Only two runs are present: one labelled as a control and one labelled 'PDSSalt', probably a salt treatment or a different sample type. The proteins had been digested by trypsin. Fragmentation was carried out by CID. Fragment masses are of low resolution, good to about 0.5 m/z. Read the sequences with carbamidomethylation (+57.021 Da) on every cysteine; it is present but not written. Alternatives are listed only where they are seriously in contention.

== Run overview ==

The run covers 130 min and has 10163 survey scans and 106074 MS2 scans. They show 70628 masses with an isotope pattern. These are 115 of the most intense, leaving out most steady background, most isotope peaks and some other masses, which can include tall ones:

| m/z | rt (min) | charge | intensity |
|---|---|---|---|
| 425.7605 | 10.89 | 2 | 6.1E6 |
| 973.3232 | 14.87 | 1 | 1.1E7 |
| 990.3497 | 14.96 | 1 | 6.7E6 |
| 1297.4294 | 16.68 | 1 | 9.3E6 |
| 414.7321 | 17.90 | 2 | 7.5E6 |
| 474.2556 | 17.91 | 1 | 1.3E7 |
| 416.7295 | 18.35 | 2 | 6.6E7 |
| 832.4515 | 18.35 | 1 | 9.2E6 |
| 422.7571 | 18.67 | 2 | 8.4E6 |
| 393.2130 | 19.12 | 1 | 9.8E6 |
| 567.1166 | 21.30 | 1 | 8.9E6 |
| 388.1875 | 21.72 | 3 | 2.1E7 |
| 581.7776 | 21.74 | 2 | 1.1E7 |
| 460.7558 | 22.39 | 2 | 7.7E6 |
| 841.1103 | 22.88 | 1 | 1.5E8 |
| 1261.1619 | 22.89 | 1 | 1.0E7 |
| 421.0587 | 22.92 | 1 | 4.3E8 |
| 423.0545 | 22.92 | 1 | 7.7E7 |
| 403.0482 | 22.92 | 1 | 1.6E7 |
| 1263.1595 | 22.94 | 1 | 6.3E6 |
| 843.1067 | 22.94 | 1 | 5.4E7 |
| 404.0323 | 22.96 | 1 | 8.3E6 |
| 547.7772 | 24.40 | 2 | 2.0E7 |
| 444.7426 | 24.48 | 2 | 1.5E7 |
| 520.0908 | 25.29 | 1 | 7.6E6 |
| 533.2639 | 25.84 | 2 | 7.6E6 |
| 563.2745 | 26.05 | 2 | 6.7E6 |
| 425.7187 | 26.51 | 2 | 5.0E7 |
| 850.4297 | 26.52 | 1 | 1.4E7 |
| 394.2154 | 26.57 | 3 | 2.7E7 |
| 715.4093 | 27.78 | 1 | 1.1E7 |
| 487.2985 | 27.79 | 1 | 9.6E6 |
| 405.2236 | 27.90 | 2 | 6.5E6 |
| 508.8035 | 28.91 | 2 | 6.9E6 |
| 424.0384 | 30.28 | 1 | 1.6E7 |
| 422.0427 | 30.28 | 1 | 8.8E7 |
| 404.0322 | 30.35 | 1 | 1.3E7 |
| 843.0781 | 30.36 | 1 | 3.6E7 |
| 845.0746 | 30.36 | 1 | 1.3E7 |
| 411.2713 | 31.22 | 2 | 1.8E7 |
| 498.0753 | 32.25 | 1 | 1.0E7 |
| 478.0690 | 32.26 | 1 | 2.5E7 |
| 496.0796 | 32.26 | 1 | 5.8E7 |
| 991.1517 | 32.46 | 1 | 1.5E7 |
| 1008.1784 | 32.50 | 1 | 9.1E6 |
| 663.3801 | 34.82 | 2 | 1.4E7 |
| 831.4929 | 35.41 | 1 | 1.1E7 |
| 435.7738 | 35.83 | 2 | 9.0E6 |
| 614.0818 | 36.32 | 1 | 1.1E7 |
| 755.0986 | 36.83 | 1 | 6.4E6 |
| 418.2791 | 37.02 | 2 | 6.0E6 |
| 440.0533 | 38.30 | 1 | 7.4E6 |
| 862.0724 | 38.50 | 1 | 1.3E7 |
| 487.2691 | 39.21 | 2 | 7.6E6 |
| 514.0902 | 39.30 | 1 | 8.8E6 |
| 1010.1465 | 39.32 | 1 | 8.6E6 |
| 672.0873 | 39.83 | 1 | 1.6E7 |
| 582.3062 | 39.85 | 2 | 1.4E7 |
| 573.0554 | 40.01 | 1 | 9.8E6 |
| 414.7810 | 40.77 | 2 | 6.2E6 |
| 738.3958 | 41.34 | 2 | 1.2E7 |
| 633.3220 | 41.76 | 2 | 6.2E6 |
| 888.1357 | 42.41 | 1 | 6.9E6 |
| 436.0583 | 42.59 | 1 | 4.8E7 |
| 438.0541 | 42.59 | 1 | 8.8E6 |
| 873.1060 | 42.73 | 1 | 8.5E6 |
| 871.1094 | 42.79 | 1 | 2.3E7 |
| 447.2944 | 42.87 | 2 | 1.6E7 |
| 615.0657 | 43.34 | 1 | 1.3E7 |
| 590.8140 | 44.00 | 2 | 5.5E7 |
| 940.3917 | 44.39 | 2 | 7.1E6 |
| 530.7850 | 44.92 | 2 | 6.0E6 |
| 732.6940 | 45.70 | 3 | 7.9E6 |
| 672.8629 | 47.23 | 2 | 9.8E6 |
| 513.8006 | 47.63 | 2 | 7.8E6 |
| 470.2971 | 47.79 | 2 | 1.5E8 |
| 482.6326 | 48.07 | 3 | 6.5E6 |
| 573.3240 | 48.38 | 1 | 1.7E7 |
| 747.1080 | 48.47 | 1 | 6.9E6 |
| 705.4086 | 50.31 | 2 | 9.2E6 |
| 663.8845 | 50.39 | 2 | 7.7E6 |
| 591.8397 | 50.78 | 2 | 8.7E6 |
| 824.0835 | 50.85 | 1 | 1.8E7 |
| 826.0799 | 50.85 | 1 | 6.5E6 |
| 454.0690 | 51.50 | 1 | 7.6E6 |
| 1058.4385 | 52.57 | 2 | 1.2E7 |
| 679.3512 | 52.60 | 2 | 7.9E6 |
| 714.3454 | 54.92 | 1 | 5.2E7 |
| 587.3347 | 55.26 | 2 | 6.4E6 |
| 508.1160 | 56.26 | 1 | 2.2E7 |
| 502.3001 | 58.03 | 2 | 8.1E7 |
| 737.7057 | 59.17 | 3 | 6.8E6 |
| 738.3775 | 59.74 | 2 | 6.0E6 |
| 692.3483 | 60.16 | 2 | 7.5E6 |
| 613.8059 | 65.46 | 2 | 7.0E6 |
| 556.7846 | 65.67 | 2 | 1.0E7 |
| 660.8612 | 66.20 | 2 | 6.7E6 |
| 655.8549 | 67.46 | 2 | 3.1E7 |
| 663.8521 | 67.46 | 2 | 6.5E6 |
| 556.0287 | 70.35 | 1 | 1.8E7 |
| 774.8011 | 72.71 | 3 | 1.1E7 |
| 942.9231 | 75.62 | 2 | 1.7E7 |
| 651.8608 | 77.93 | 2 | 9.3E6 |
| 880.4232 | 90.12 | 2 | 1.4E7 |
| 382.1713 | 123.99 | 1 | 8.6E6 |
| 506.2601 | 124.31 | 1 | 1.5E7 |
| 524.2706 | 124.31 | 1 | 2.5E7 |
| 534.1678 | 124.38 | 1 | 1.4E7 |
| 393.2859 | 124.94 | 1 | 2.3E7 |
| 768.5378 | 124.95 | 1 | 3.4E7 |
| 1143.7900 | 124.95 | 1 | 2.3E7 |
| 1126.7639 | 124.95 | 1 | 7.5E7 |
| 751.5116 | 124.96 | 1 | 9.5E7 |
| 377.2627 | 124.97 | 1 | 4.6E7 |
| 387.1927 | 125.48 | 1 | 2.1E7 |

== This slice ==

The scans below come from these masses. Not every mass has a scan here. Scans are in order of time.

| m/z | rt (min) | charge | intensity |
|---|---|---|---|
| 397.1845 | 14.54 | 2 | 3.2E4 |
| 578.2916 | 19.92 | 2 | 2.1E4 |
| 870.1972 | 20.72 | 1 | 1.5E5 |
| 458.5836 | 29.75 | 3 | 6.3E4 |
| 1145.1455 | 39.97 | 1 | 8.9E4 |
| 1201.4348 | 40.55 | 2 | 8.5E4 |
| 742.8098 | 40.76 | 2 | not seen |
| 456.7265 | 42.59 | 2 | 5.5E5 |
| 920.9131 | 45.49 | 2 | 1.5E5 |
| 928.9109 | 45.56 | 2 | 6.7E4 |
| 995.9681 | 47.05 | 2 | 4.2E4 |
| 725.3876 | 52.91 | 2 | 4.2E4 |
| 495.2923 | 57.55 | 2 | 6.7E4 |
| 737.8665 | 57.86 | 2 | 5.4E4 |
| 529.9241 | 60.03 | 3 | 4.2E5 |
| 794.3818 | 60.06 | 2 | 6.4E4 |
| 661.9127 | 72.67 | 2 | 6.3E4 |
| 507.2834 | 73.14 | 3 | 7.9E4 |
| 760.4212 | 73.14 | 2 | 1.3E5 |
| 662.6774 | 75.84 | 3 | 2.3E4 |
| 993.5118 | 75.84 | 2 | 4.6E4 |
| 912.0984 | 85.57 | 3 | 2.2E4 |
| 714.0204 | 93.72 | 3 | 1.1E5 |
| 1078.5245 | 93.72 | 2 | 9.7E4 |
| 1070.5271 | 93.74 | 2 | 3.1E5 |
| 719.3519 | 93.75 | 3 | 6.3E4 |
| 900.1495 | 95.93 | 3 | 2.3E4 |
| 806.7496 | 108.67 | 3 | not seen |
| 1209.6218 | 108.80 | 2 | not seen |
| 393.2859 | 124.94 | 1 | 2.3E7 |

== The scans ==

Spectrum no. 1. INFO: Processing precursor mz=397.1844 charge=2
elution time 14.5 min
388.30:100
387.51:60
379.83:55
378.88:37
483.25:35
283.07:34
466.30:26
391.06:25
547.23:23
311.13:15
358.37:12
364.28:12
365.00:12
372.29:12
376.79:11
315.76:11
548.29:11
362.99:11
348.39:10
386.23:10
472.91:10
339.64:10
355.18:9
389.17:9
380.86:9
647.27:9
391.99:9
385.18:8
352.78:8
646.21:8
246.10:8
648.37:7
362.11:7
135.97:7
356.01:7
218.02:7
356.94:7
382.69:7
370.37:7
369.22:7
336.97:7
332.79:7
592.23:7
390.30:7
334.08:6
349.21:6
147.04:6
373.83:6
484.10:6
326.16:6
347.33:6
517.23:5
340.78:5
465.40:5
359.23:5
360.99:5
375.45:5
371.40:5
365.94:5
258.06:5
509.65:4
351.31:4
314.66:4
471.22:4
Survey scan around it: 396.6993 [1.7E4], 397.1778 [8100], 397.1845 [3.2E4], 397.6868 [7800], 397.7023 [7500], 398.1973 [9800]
Assignment: unknown

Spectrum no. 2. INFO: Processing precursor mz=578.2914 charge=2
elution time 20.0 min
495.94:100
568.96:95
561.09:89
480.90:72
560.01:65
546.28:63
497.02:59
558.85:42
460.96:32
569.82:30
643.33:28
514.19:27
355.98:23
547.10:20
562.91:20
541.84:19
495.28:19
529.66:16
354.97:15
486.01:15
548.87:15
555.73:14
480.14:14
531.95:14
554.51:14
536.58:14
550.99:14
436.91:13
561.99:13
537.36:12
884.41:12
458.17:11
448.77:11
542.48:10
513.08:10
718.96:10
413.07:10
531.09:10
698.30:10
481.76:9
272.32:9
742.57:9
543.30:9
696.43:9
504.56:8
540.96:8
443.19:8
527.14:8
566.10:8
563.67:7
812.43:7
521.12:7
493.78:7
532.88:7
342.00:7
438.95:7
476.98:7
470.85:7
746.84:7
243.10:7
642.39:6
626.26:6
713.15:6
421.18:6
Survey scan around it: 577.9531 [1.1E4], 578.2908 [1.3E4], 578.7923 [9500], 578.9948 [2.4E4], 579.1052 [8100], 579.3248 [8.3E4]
Assignment: VANEVEAGNPR (fairly confident)
Assignments: y2 at 272.32, y4 at 443.19, b5-H2O at 495.28, b5 at 513.08, y5 at 514.19, precursor-H2O^2 at 568.96, y6-NH3 at 626.26, b6 at 642.39, y6 at 643.33, b7 at 713.15, y7 at 742.57, b9 at 884.41

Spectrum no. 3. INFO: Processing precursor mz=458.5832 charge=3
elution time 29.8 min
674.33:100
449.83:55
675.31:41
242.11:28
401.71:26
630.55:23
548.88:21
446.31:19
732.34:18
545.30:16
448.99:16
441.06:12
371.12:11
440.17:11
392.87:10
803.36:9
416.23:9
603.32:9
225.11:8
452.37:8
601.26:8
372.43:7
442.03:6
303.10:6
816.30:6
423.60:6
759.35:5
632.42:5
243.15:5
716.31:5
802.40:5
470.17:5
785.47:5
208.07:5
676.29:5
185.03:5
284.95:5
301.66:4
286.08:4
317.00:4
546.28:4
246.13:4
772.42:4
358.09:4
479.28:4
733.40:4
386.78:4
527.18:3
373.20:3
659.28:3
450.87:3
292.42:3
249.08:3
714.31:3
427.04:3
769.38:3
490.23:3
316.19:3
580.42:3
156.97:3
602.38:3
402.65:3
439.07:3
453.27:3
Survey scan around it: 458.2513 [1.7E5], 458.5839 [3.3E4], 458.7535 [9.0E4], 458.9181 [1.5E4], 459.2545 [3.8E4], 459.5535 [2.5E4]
Assignment: IYAHSSIGQLQR via the M+1 peak (confident)
Assignments: a2 at 249.08, y2 at 303.10, y7^2 at 401.71, y3 at 416.23, precursor-H2O^3 at 452.37, y10^2 at 548.88, y5 at 601.26, y5 13C at 602.38, y11^2 at 630.55, b6 at 659.28, y6 at 714.31, b7 at 772.42

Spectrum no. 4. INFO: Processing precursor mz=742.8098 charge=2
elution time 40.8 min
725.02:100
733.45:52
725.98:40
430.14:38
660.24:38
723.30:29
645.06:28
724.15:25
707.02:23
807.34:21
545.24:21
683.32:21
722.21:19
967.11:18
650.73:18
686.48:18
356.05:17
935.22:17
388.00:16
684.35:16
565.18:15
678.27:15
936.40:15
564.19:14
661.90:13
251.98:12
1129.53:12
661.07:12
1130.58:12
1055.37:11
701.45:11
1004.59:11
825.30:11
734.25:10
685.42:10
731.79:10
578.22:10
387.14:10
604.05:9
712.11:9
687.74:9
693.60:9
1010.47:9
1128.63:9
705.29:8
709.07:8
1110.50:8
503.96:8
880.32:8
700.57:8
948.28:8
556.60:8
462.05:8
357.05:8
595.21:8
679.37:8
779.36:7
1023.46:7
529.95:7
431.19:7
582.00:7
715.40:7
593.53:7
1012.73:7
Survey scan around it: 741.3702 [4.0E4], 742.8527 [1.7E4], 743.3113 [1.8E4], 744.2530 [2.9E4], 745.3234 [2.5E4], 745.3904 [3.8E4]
Assignment: [Acetyl]-ASSSSSEFDDPSAR (confident)
Assignments: y4 at 430.14, y4 13C at 431.19, b5 at 462.05, y5 at 545.24, y6 at 660.24, y6 13C at 661.07, b7 at 678.27, b7 13C at 679.37, y13^2 at 686.48, precursor-H2O^2 at 733.45, y7 or b8-H2O at 807.34, b8 at 825.30, y8 at 936.40, y9 at 1023.46, b10 at 1055.37, y10 at 1110.50

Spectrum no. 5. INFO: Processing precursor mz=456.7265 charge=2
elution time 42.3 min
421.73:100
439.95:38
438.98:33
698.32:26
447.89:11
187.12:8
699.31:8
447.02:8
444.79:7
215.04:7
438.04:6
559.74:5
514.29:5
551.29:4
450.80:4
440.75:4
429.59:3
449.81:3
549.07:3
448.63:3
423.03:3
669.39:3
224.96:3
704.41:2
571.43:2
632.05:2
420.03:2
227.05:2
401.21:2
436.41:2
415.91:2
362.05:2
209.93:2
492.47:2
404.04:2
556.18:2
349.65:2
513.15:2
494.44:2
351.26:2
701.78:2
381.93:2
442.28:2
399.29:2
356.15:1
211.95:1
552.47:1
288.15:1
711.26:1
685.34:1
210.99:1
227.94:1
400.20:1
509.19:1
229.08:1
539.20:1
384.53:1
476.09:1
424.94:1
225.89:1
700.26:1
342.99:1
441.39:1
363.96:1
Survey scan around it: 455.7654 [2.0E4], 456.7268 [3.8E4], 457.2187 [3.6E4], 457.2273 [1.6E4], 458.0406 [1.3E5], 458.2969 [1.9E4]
Assignment: unknown

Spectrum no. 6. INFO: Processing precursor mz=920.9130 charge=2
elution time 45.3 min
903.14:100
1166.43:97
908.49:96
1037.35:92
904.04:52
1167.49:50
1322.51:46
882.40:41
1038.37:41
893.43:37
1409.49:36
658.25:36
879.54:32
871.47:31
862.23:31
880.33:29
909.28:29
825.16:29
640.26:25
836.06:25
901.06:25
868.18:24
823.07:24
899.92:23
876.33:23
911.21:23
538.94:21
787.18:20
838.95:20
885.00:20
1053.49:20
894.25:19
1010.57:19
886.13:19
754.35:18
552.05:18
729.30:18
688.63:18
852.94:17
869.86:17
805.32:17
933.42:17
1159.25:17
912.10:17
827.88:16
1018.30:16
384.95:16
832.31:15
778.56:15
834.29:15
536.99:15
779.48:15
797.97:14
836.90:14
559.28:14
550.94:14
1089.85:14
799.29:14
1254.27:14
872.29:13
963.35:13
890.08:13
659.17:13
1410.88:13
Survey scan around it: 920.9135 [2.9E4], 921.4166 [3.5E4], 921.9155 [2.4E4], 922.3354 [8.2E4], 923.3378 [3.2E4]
Assignment: VANFSGVEEPQMSSACK (confident)
Assignments: y5 at 552.05, b6-NH3 at 559.28, b7-NH3 at 658.25, b7-NH3 13C at 659.17, y15^2 at 836.06, y16^2 at 871.47, y8 at 908.49, b9 at 933.42, y9 at 1037.35, y9 13C at 1038.37, y10 at 1166.43, y10 13C at 1167.49, y12 at 1322.51, y13 at 1409.49

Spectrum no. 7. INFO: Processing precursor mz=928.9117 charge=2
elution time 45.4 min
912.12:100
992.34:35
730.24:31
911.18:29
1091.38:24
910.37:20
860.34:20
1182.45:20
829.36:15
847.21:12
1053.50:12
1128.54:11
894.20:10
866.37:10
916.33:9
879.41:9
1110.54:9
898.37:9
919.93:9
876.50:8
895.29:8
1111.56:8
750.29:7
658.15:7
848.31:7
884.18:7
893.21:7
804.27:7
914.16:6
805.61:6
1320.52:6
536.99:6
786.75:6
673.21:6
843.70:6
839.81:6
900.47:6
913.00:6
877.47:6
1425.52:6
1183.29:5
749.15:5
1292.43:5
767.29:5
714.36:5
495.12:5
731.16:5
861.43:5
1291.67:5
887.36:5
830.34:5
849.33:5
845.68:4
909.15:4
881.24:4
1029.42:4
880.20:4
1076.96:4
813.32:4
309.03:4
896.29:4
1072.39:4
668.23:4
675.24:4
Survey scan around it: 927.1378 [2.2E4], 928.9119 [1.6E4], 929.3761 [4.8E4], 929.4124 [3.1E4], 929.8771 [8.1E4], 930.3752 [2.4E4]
Relative to scan 6, this peptide measures about 16.00 Da heavier. Moved by the same mass, divided by the ion's charge: scan 6's y9 to 1053.50, y10 to 1182.45, y13 to 1425.52, y16^2 to 879.41.
Assignment: VANFSGVEEPQM[Oxidation]SSACK (fairly confident)
Assignments: b7 at 675.24, b8 at 804.27, y16^2 at 879.41, b9-NH3 at 916.33, precursor-H2O^2 at 919.93, y9 at 1053.50, y10 at 1182.45, y10 13C at 1183.29, y12-H2O at 1320.52, y13 at 1425.52

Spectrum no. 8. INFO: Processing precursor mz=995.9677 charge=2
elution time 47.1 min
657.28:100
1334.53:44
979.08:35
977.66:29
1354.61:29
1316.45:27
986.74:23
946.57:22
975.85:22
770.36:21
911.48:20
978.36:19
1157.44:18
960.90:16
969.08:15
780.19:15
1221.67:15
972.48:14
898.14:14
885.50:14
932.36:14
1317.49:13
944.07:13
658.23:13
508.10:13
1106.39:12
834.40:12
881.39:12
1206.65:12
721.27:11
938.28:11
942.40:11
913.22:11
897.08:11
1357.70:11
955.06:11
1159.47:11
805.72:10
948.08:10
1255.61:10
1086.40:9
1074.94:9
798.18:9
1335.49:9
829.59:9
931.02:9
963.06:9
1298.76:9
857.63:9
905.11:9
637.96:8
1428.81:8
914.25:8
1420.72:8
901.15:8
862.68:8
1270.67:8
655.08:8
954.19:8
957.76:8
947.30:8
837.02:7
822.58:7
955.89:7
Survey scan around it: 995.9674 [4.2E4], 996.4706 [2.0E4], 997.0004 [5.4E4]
Assignment: DSTTASASLANSDLPGPGSSR (confident)
Assignments: y7 at 657.28, y7 13C at 658.23, b8 at 721.27, y8 at 770.36, b9 at 834.40, y9 at 885.50, y10 at 972.48, y11 at 1086.40, b12 at 1106.39, y12 at 1157.44, y13 at 1270.67, b14 at 1334.53, b14 13C at 1335.49, y14 at 1357.70, y15 at 1428.81

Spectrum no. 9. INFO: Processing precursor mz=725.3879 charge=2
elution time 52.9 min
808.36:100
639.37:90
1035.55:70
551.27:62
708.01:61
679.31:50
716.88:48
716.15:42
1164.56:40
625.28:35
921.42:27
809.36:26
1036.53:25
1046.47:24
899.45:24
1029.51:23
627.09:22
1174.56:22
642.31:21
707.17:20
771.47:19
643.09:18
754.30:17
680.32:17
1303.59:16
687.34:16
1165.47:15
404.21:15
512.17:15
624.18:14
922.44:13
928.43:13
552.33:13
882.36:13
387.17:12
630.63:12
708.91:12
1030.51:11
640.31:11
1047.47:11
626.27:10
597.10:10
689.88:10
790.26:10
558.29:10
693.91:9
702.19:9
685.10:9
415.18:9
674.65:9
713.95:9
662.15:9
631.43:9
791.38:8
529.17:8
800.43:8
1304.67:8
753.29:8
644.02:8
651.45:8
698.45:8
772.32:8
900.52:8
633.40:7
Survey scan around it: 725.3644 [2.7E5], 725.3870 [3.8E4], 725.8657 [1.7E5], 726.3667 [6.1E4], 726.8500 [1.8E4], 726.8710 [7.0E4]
Assignment: M[Oxidation]QQFKPICLLR (fairly confident)
Assignments: b3-NH3 at 387.17, b3 at 404.21, b4 at 551.27, b4 13C at 552.33, a5 at 651.45, b5-NH3 at 662.15, b5 at 679.31, b5 13C at 680.32, precursor-H2O^2 at 716.15, y6-H2O at 753.29, y6 at 771.47, y6 13C at 772.32, y7 at 899.45, y7 13C at 900.52, y8-NH3 at 1029.51, y8-NH3 13C at 1030.51, y8 at 1046.47, y8 13C at 1047.47, y9 at 1174.56

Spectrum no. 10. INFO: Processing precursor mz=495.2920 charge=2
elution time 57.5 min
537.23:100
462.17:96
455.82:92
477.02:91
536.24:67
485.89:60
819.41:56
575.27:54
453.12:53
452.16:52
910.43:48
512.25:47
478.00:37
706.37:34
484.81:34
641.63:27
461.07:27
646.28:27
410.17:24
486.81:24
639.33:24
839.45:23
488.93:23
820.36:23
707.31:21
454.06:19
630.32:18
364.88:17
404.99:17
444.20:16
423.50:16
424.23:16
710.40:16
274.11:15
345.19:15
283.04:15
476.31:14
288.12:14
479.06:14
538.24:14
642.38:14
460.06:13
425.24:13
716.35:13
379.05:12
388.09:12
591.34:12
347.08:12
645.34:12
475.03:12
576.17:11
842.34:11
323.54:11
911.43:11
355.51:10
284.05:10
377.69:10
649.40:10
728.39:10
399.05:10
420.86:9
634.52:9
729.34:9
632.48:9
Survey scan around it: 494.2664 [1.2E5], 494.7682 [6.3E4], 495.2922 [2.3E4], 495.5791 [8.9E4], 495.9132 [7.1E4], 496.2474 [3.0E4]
Assignment: AVLDFVAVR (fairly confident)
Assignments: y2 at 274.11, y3 at 345.19, y4 at 444.20, precursor-H2O^2 at 485.89, y5 at 591.34, b6 at 645.34, y6 at 706.37, b7 at 716.35, y7 at 819.41, y7 13C at 820.36

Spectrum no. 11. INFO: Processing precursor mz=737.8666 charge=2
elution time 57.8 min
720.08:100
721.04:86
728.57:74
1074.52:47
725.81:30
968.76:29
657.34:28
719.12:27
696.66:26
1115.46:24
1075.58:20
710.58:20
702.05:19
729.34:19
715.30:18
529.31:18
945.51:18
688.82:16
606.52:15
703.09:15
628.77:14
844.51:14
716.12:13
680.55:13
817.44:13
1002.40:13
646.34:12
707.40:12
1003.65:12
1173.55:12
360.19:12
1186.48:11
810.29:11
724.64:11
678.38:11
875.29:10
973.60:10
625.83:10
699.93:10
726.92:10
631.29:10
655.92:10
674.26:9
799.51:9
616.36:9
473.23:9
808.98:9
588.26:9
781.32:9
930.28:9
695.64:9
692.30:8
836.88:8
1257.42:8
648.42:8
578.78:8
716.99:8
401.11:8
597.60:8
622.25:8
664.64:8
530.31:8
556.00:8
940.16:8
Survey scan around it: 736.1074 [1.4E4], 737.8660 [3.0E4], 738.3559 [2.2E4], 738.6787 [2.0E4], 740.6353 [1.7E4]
Assignment: DGEVTEEELIAAAK (confident)
Assignments: y4 at 360.19, b4 at 401.11, y5 at 473.23, b6 at 631.29, y13^2 at 680.55, y7 at 715.30, precursor-H2O^2 at 728.57, y8 at 844.51, y9 at 973.60, b9 at 1002.40, y10 at 1074.52, y10 13C at 1075.58, b10 at 1115.46, y11 at 1173.55, b11 at 1186.48, b12 at 1257.42

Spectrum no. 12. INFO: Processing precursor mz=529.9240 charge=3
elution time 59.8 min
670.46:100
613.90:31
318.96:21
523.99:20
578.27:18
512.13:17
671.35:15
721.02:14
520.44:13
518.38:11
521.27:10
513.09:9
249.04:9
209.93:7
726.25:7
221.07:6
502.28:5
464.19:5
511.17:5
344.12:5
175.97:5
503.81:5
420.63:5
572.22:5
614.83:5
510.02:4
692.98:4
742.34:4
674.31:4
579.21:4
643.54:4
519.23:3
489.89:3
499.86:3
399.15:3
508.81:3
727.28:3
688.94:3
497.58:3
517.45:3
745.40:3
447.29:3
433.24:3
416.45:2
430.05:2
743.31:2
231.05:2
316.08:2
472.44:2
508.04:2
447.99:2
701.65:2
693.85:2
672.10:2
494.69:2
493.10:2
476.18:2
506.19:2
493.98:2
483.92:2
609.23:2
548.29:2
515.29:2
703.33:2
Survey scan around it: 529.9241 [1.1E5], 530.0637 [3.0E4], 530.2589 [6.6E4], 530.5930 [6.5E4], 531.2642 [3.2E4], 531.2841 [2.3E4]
Assignment: FTLADLSHMPNADR (confident)
Assignments: b2 at 249.04, b4 at 433.24, y8^2 at 464.19, b9^2 at 508.81, precursor-H2O^3 at 523.99, y5 at 572.22, y10^2 at 578.27, y11^2 at 613.90, y12^2 at 670.46, y13^2 at 721.02

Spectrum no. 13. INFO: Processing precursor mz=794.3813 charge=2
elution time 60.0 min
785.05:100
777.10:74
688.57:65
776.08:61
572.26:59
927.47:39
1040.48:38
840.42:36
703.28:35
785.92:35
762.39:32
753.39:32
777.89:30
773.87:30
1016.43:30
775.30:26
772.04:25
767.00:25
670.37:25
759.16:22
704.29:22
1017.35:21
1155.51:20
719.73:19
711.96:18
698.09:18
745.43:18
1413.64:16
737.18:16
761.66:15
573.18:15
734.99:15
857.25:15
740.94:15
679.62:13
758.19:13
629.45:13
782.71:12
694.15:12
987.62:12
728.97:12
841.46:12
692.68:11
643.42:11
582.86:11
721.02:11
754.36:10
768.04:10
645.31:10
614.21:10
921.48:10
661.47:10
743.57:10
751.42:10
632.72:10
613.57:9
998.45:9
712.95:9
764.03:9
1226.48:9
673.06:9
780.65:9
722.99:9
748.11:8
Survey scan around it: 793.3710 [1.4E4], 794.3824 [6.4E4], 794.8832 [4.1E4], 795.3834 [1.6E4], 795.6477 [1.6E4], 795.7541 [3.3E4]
Same neutral mass as scan 12, at another charge and at about the same time. The peaks in common include that scan's y5, y12^2 and y13^2.
Assignment: FTLADLSHMPNADR (confident)
Assignments: y5 at 572.26, y5 13C at 573.18, b6-H2O at 643.42, b6 or y12-H2O^2 at 661.47, y12^2 at 670.37, y6 at 703.28, y13^2 at 721.02, precursor-H2O^2 at 785.05, y7 at 840.42, y7 13C at 841.46, y8 at 927.47, b9-H2O at 998.45, b9 at 1016.43, b9 13C at 1017.35, y9 at 1040.48, y10 at 1155.51, y11 at 1226.48, b13 at 1413.64

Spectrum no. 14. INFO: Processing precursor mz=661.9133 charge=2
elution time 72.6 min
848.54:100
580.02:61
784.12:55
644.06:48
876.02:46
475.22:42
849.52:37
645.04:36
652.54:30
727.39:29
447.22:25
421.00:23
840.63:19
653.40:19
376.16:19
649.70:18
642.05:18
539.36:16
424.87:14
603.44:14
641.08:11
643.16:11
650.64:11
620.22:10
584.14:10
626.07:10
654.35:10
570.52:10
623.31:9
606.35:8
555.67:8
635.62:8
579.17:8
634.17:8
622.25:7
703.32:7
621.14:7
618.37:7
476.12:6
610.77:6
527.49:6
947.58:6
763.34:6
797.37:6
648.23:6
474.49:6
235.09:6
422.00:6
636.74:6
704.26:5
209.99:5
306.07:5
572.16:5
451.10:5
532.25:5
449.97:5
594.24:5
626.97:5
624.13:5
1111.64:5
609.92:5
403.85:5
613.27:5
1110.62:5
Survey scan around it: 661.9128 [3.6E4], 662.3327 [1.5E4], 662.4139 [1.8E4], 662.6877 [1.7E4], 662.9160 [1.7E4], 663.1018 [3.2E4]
Assignment: LVYVPVLPGLPR (confident)
Assignments: b3 at 376.16, y8^2 at 424.87, a4 at 447.22, y9^2 at 474.49, b4 at 475.22, b4 13C at 476.12, y5 at 539.36, y10^2 at 555.67, b5 at 572.16, y6 at 652.54, y8 at 848.54, y8 13C at 849.52, y9 at 947.58, y10 at 1110.62

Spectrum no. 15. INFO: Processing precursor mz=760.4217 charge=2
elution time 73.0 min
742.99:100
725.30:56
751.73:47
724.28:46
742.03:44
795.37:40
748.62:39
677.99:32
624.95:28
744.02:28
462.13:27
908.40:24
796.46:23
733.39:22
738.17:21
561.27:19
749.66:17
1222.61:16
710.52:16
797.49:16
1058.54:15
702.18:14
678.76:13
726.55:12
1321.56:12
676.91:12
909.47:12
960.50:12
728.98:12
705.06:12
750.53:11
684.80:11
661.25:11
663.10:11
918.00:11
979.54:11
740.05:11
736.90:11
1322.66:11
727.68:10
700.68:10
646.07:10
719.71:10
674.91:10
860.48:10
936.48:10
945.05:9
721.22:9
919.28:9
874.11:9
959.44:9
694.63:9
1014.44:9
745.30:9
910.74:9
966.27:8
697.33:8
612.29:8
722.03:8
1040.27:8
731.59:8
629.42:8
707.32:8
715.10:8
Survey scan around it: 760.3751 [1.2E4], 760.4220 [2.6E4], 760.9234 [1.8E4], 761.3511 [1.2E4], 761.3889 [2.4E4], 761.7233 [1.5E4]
Assignment: VVVDQAIAYVDSLK (tentative); else VVVDQALAYVDSLK (tentative)
Mass alone cannot separate the I and L versions.
Assignments (first sequence): y4 at 462.13, y5 at 561.27, b6 at 612.29, y12^2 at 661.25, y6 at 724.28, b7 at 725.30, precursor-H2O^2 at 751.73, y7 at 795.37, y8 at 908.40, y8 13C at 909.47, b9 at 959.44, y9 at 979.54, b10 at 1058.54, y11 at 1222.61, y12 at 1321.56, y12 13C at 1322.66

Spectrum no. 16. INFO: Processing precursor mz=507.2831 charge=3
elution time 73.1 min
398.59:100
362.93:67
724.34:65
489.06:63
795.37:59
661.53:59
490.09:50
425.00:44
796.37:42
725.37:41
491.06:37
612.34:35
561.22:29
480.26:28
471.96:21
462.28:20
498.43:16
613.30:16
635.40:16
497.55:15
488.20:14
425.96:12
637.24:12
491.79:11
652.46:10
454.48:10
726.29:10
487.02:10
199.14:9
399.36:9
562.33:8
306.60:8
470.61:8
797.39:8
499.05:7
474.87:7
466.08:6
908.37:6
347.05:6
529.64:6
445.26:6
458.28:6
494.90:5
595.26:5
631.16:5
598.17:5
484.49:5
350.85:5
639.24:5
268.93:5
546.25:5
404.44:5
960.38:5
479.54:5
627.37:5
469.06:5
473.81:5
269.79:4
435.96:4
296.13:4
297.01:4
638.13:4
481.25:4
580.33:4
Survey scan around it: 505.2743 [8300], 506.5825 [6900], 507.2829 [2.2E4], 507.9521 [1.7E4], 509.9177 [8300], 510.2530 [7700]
Assignment: VVVDQAIAYVDSLK (tentative); else VVVDQALAYVDSLK (tentative)
Mass alone cannot separate the I and L versions.
Assignments (first sequence): b2 at 199.14, b6^2 at 306.60, b7^2 or y6^2 at 362.93, b8^2 or y7^2 at 398.59, y4-NH3 at 445.26, y4 at 462.28, b9^2 at 480.26, y5 at 561.22, y5 13C at 562.33, b6-NH3 at 595.26, y12-H2O^2 at 652.46, y12^2 at 661.53, y6 at 724.34, y7 at 795.37, y8 at 908.37

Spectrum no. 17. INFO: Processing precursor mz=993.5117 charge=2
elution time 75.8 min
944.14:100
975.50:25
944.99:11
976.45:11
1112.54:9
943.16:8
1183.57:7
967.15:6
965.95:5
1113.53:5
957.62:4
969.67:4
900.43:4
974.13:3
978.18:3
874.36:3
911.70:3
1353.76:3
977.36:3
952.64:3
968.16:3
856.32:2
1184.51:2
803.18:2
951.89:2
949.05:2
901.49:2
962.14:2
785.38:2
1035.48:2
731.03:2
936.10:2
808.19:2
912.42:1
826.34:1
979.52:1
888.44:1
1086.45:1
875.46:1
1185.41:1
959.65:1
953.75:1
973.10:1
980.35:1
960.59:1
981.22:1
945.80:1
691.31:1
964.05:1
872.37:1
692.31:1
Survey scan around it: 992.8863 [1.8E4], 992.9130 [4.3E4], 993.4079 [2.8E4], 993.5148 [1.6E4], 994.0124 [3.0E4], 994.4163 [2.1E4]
Assignment: TPDATFGIAPDPSVESILR (fairly confident)
Assignments: b9-H2O at 856.32, b9 at 874.36, b9 13C at 875.46, y8 at 900.43, y8 13C at 901.49, y18^2 at 943.16, y10 at 1112.54, y10 13C at 1113.53, y13 at 1353.76

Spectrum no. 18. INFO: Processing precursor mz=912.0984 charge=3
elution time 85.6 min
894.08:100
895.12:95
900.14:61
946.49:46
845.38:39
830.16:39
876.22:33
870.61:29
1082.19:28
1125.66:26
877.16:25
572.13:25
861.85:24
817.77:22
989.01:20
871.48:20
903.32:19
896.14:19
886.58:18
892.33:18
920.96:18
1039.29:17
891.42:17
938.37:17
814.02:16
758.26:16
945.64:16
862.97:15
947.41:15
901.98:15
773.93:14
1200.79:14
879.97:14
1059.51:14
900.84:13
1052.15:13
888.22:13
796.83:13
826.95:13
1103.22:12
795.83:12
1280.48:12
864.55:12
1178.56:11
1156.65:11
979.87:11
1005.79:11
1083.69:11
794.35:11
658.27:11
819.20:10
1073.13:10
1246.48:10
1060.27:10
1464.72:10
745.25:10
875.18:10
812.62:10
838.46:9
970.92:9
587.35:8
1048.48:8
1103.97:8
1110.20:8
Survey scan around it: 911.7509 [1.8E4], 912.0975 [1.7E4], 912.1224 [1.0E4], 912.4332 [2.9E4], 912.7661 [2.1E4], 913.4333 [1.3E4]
Assignment: DYKEPPPAPFFEAGELTSWSFYR (confident)
Assignments: y4 at 572.13, b13^2 at 745.25, y5 at 758.26, b14^2 at 773.93, y13^2 at 796.83, b15^2 at 838.46, y6 at 845.38, y14^2 at 870.61, b17^2 or y16-H2O^2 at 945.64, y7 at 946.49, y7 13C at 947.41, b18^2 at 989.01, y8 at 1059.51, b19^2 at 1082.19

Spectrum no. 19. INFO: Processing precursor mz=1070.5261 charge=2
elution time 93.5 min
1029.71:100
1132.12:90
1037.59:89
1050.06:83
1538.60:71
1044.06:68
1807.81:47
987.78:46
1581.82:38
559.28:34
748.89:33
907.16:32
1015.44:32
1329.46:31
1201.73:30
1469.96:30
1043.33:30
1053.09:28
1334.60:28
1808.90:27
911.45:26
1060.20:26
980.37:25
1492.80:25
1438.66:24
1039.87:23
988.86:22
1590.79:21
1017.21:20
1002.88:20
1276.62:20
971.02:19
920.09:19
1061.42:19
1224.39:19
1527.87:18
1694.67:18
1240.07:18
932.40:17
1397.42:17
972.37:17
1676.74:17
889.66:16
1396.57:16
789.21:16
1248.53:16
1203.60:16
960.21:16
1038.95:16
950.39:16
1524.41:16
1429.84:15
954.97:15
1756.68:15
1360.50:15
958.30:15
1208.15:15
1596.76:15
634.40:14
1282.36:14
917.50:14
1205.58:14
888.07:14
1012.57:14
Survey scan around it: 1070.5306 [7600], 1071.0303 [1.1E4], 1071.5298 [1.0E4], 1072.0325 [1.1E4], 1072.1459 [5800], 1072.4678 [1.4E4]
Assignment: AVAGDTSGDYESMLLALLGKE (fairly confident)
Assignments: y5 at 559.28, y9 at 987.78, y9 13C at 988.86, y11 at 1203.60, b14 at 1397.42, y14 at 1538.60, b16 at 1581.82, b17-H2O at 1676.74, b17 at 1694.67, b18 at 1807.81, b18 13C at 1808.90

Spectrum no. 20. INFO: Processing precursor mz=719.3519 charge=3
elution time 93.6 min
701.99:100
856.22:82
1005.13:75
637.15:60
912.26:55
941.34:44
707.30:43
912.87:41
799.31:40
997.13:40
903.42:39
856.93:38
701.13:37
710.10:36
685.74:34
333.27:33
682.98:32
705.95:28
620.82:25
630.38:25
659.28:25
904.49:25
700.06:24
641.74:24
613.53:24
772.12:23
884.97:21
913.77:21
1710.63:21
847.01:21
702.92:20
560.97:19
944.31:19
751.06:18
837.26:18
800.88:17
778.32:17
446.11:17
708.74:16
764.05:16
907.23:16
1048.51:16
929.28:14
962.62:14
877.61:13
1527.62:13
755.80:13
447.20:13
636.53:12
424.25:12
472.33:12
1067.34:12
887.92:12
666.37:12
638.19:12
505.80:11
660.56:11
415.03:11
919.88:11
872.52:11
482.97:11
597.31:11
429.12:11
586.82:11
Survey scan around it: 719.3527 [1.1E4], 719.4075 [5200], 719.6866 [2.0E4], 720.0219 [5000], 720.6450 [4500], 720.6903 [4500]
Assignment: AVAGDTSGDYESM[Oxidation]LLALLGKE (fairly confident)
Assignments: y3 at 333.27, y8^2 or y4-NH3 at 429.12, y4 at 446.11, y6 at 630.38, b13-H2O^2 at 641.74, b8 at 659.28, y12-H2O^2 at 682.98, b14^2 at 707.30, b15^2 at 764.05, y14^2 at 778.32, b16^2 at 799.31, b17-H2O^2 at 847.01, b17^2 at 856.22, b18-H2O^2 at 903.42, b18^2 at 912.26, y17^2 at 929.28, b19^2 at 941.34, b20^2 at 1005.13, b11-H2O at 1048.51, b17 at 1710.63

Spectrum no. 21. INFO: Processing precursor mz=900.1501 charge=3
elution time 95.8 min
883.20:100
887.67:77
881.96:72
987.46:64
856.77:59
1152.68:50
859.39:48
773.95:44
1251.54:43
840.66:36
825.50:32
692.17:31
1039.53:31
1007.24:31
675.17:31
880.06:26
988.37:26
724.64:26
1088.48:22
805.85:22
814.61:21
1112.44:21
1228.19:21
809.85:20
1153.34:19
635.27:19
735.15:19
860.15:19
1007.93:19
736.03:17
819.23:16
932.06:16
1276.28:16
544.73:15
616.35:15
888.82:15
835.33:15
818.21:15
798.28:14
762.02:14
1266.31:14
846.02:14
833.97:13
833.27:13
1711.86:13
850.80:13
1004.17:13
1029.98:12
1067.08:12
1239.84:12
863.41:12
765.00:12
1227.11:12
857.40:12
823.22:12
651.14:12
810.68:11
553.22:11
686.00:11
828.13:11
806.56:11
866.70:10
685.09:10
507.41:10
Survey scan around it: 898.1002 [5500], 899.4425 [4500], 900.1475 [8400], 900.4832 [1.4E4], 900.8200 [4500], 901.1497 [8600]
Assignment: LLIDNVEELLPVVYTPVVGEACQK (fairly confident)
Assignments: y10^2 at 544.73, y5 at 635.27, b12^2 at 675.17, y6 at 692.17, b13^2 at 724.64, y14-H2O^2 at 765.00, y14^2 at 773.95, b14^2 at 805.85, b15^2 at 856.77, y9 at 987.46, y9 13C at 988.37, b18^2 at 1004.17, b9 at 1039.53, y10 at 1088.48, b10 at 1152.68, y11 at 1251.54, b15 at 1711.86

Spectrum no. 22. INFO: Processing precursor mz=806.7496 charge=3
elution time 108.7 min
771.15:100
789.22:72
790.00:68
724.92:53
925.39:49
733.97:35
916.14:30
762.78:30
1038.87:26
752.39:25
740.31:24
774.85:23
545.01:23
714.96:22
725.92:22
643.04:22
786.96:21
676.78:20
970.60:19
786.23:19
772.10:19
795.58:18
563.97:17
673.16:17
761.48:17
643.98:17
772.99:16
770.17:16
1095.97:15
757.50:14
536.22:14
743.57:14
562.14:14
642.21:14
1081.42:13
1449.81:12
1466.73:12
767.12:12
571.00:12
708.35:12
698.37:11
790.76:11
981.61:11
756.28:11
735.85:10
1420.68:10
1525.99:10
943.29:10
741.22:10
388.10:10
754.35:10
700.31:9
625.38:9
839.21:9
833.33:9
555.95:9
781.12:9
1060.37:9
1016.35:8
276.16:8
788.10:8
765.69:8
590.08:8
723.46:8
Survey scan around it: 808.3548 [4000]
Assignment: DLLDISPVLTEAAGAIVDDSFTR (confident)
Assignments: y2 at 276.16, b11-H2O^2 at 590.08, y5 at 625.38, y13^2 at 676.78, b14^2 at 698.37, y6-NH3 at 723.46, b15-H2O^2 at 724.92, b15^2 at 733.97, y6 at 740.31, y6 13C at 741.22, b7 at 754.35, y16^2 at 833.33, y7 at 839.21, y18-H2O^2 at 916.14, y18^2 at 925.39, y19^2 at 981.61, y21^2 at 1095.97, b15 at 1466.73

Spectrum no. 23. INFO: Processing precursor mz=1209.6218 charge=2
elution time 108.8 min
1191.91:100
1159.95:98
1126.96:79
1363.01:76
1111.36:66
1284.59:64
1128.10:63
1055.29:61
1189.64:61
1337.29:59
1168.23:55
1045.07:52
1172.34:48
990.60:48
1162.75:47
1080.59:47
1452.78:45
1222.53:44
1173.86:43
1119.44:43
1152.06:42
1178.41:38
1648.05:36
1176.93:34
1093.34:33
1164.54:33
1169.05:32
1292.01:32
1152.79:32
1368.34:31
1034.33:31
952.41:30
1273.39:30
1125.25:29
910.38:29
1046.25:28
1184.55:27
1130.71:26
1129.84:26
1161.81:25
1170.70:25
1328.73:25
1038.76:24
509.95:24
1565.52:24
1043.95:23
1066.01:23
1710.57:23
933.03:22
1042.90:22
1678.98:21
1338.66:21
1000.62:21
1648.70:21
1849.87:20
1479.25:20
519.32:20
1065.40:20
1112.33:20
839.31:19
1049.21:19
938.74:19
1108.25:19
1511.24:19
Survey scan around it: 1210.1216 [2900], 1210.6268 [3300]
Assignment: DLLDISPVLTEAAGAIVDDSFTR (fairly confident)
Assignments: y7 at 839.31, a9 at 938.74, y8 at 952.41, y10 at 1080.59, y22^2 or y11 at 1152.06, y12 at 1222.53, b13 at 1338.66, y14 at 1452.78, b17 at 1678.98

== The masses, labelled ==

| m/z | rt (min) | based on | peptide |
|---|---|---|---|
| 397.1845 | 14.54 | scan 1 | unknown |
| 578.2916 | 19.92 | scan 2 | VANEVEAGNPR |
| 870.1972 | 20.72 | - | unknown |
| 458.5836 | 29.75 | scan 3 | IYAHSSIGQLQR via the M+1 peak |
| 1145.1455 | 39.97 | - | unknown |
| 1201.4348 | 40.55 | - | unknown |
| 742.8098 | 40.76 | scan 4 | [Acetyl]-ASSSSSEFDDPSAR |
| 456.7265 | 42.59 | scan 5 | unknown |
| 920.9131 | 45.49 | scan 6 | VANFSGVEEPQMSSACK |
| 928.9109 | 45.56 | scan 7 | VANFSGVEEPQM[Oxidation]SSACK |
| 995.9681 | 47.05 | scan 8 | DSTTASASLANSDLPGPGSSR |
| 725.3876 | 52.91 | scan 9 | M[Oxidation]QQFKPICLLR |
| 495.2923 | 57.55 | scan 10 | AVLDFVAVR |
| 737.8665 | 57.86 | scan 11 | DGEVTEEELIAAAK |
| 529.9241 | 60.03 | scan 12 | FTLADLSHMPNADR |
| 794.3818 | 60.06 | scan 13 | FTLADLSHMPNADR |
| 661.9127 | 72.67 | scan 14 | LVYVPVLPGLPR |
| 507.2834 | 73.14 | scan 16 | VVVDQAIAYVDSLK (I or L uncertain) |
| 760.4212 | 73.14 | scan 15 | VVVDQAIAYVDSLK (I or L uncertain) |
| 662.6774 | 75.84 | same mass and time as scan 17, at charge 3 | TPDATFGIAPDPSVESILR |
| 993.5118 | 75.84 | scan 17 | TPDATFGIAPDPSVESILR |
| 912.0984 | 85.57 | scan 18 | DYKEPPPAPFFEAGELTSWSFYR |
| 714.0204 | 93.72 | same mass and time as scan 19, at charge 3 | AVAGDTSGDYESMLLALLGKE |
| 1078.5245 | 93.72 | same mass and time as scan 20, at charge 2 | AVAGDTSGDYESM[Oxidation]LLALLGKE |
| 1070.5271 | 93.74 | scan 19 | AVAGDTSGDYESMLLALLGKE |
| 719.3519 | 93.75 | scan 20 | AVAGDTSGDYESM[Oxidation]LLALLGKE |
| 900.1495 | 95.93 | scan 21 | LLIDNVEELLPVVYTPVVGEACQK |
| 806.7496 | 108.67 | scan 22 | DLLDISPVLTEAAGAIVDDSFTR |
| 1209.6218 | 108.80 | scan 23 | DLLDISPVLTEAAGAIVDDSFTR |
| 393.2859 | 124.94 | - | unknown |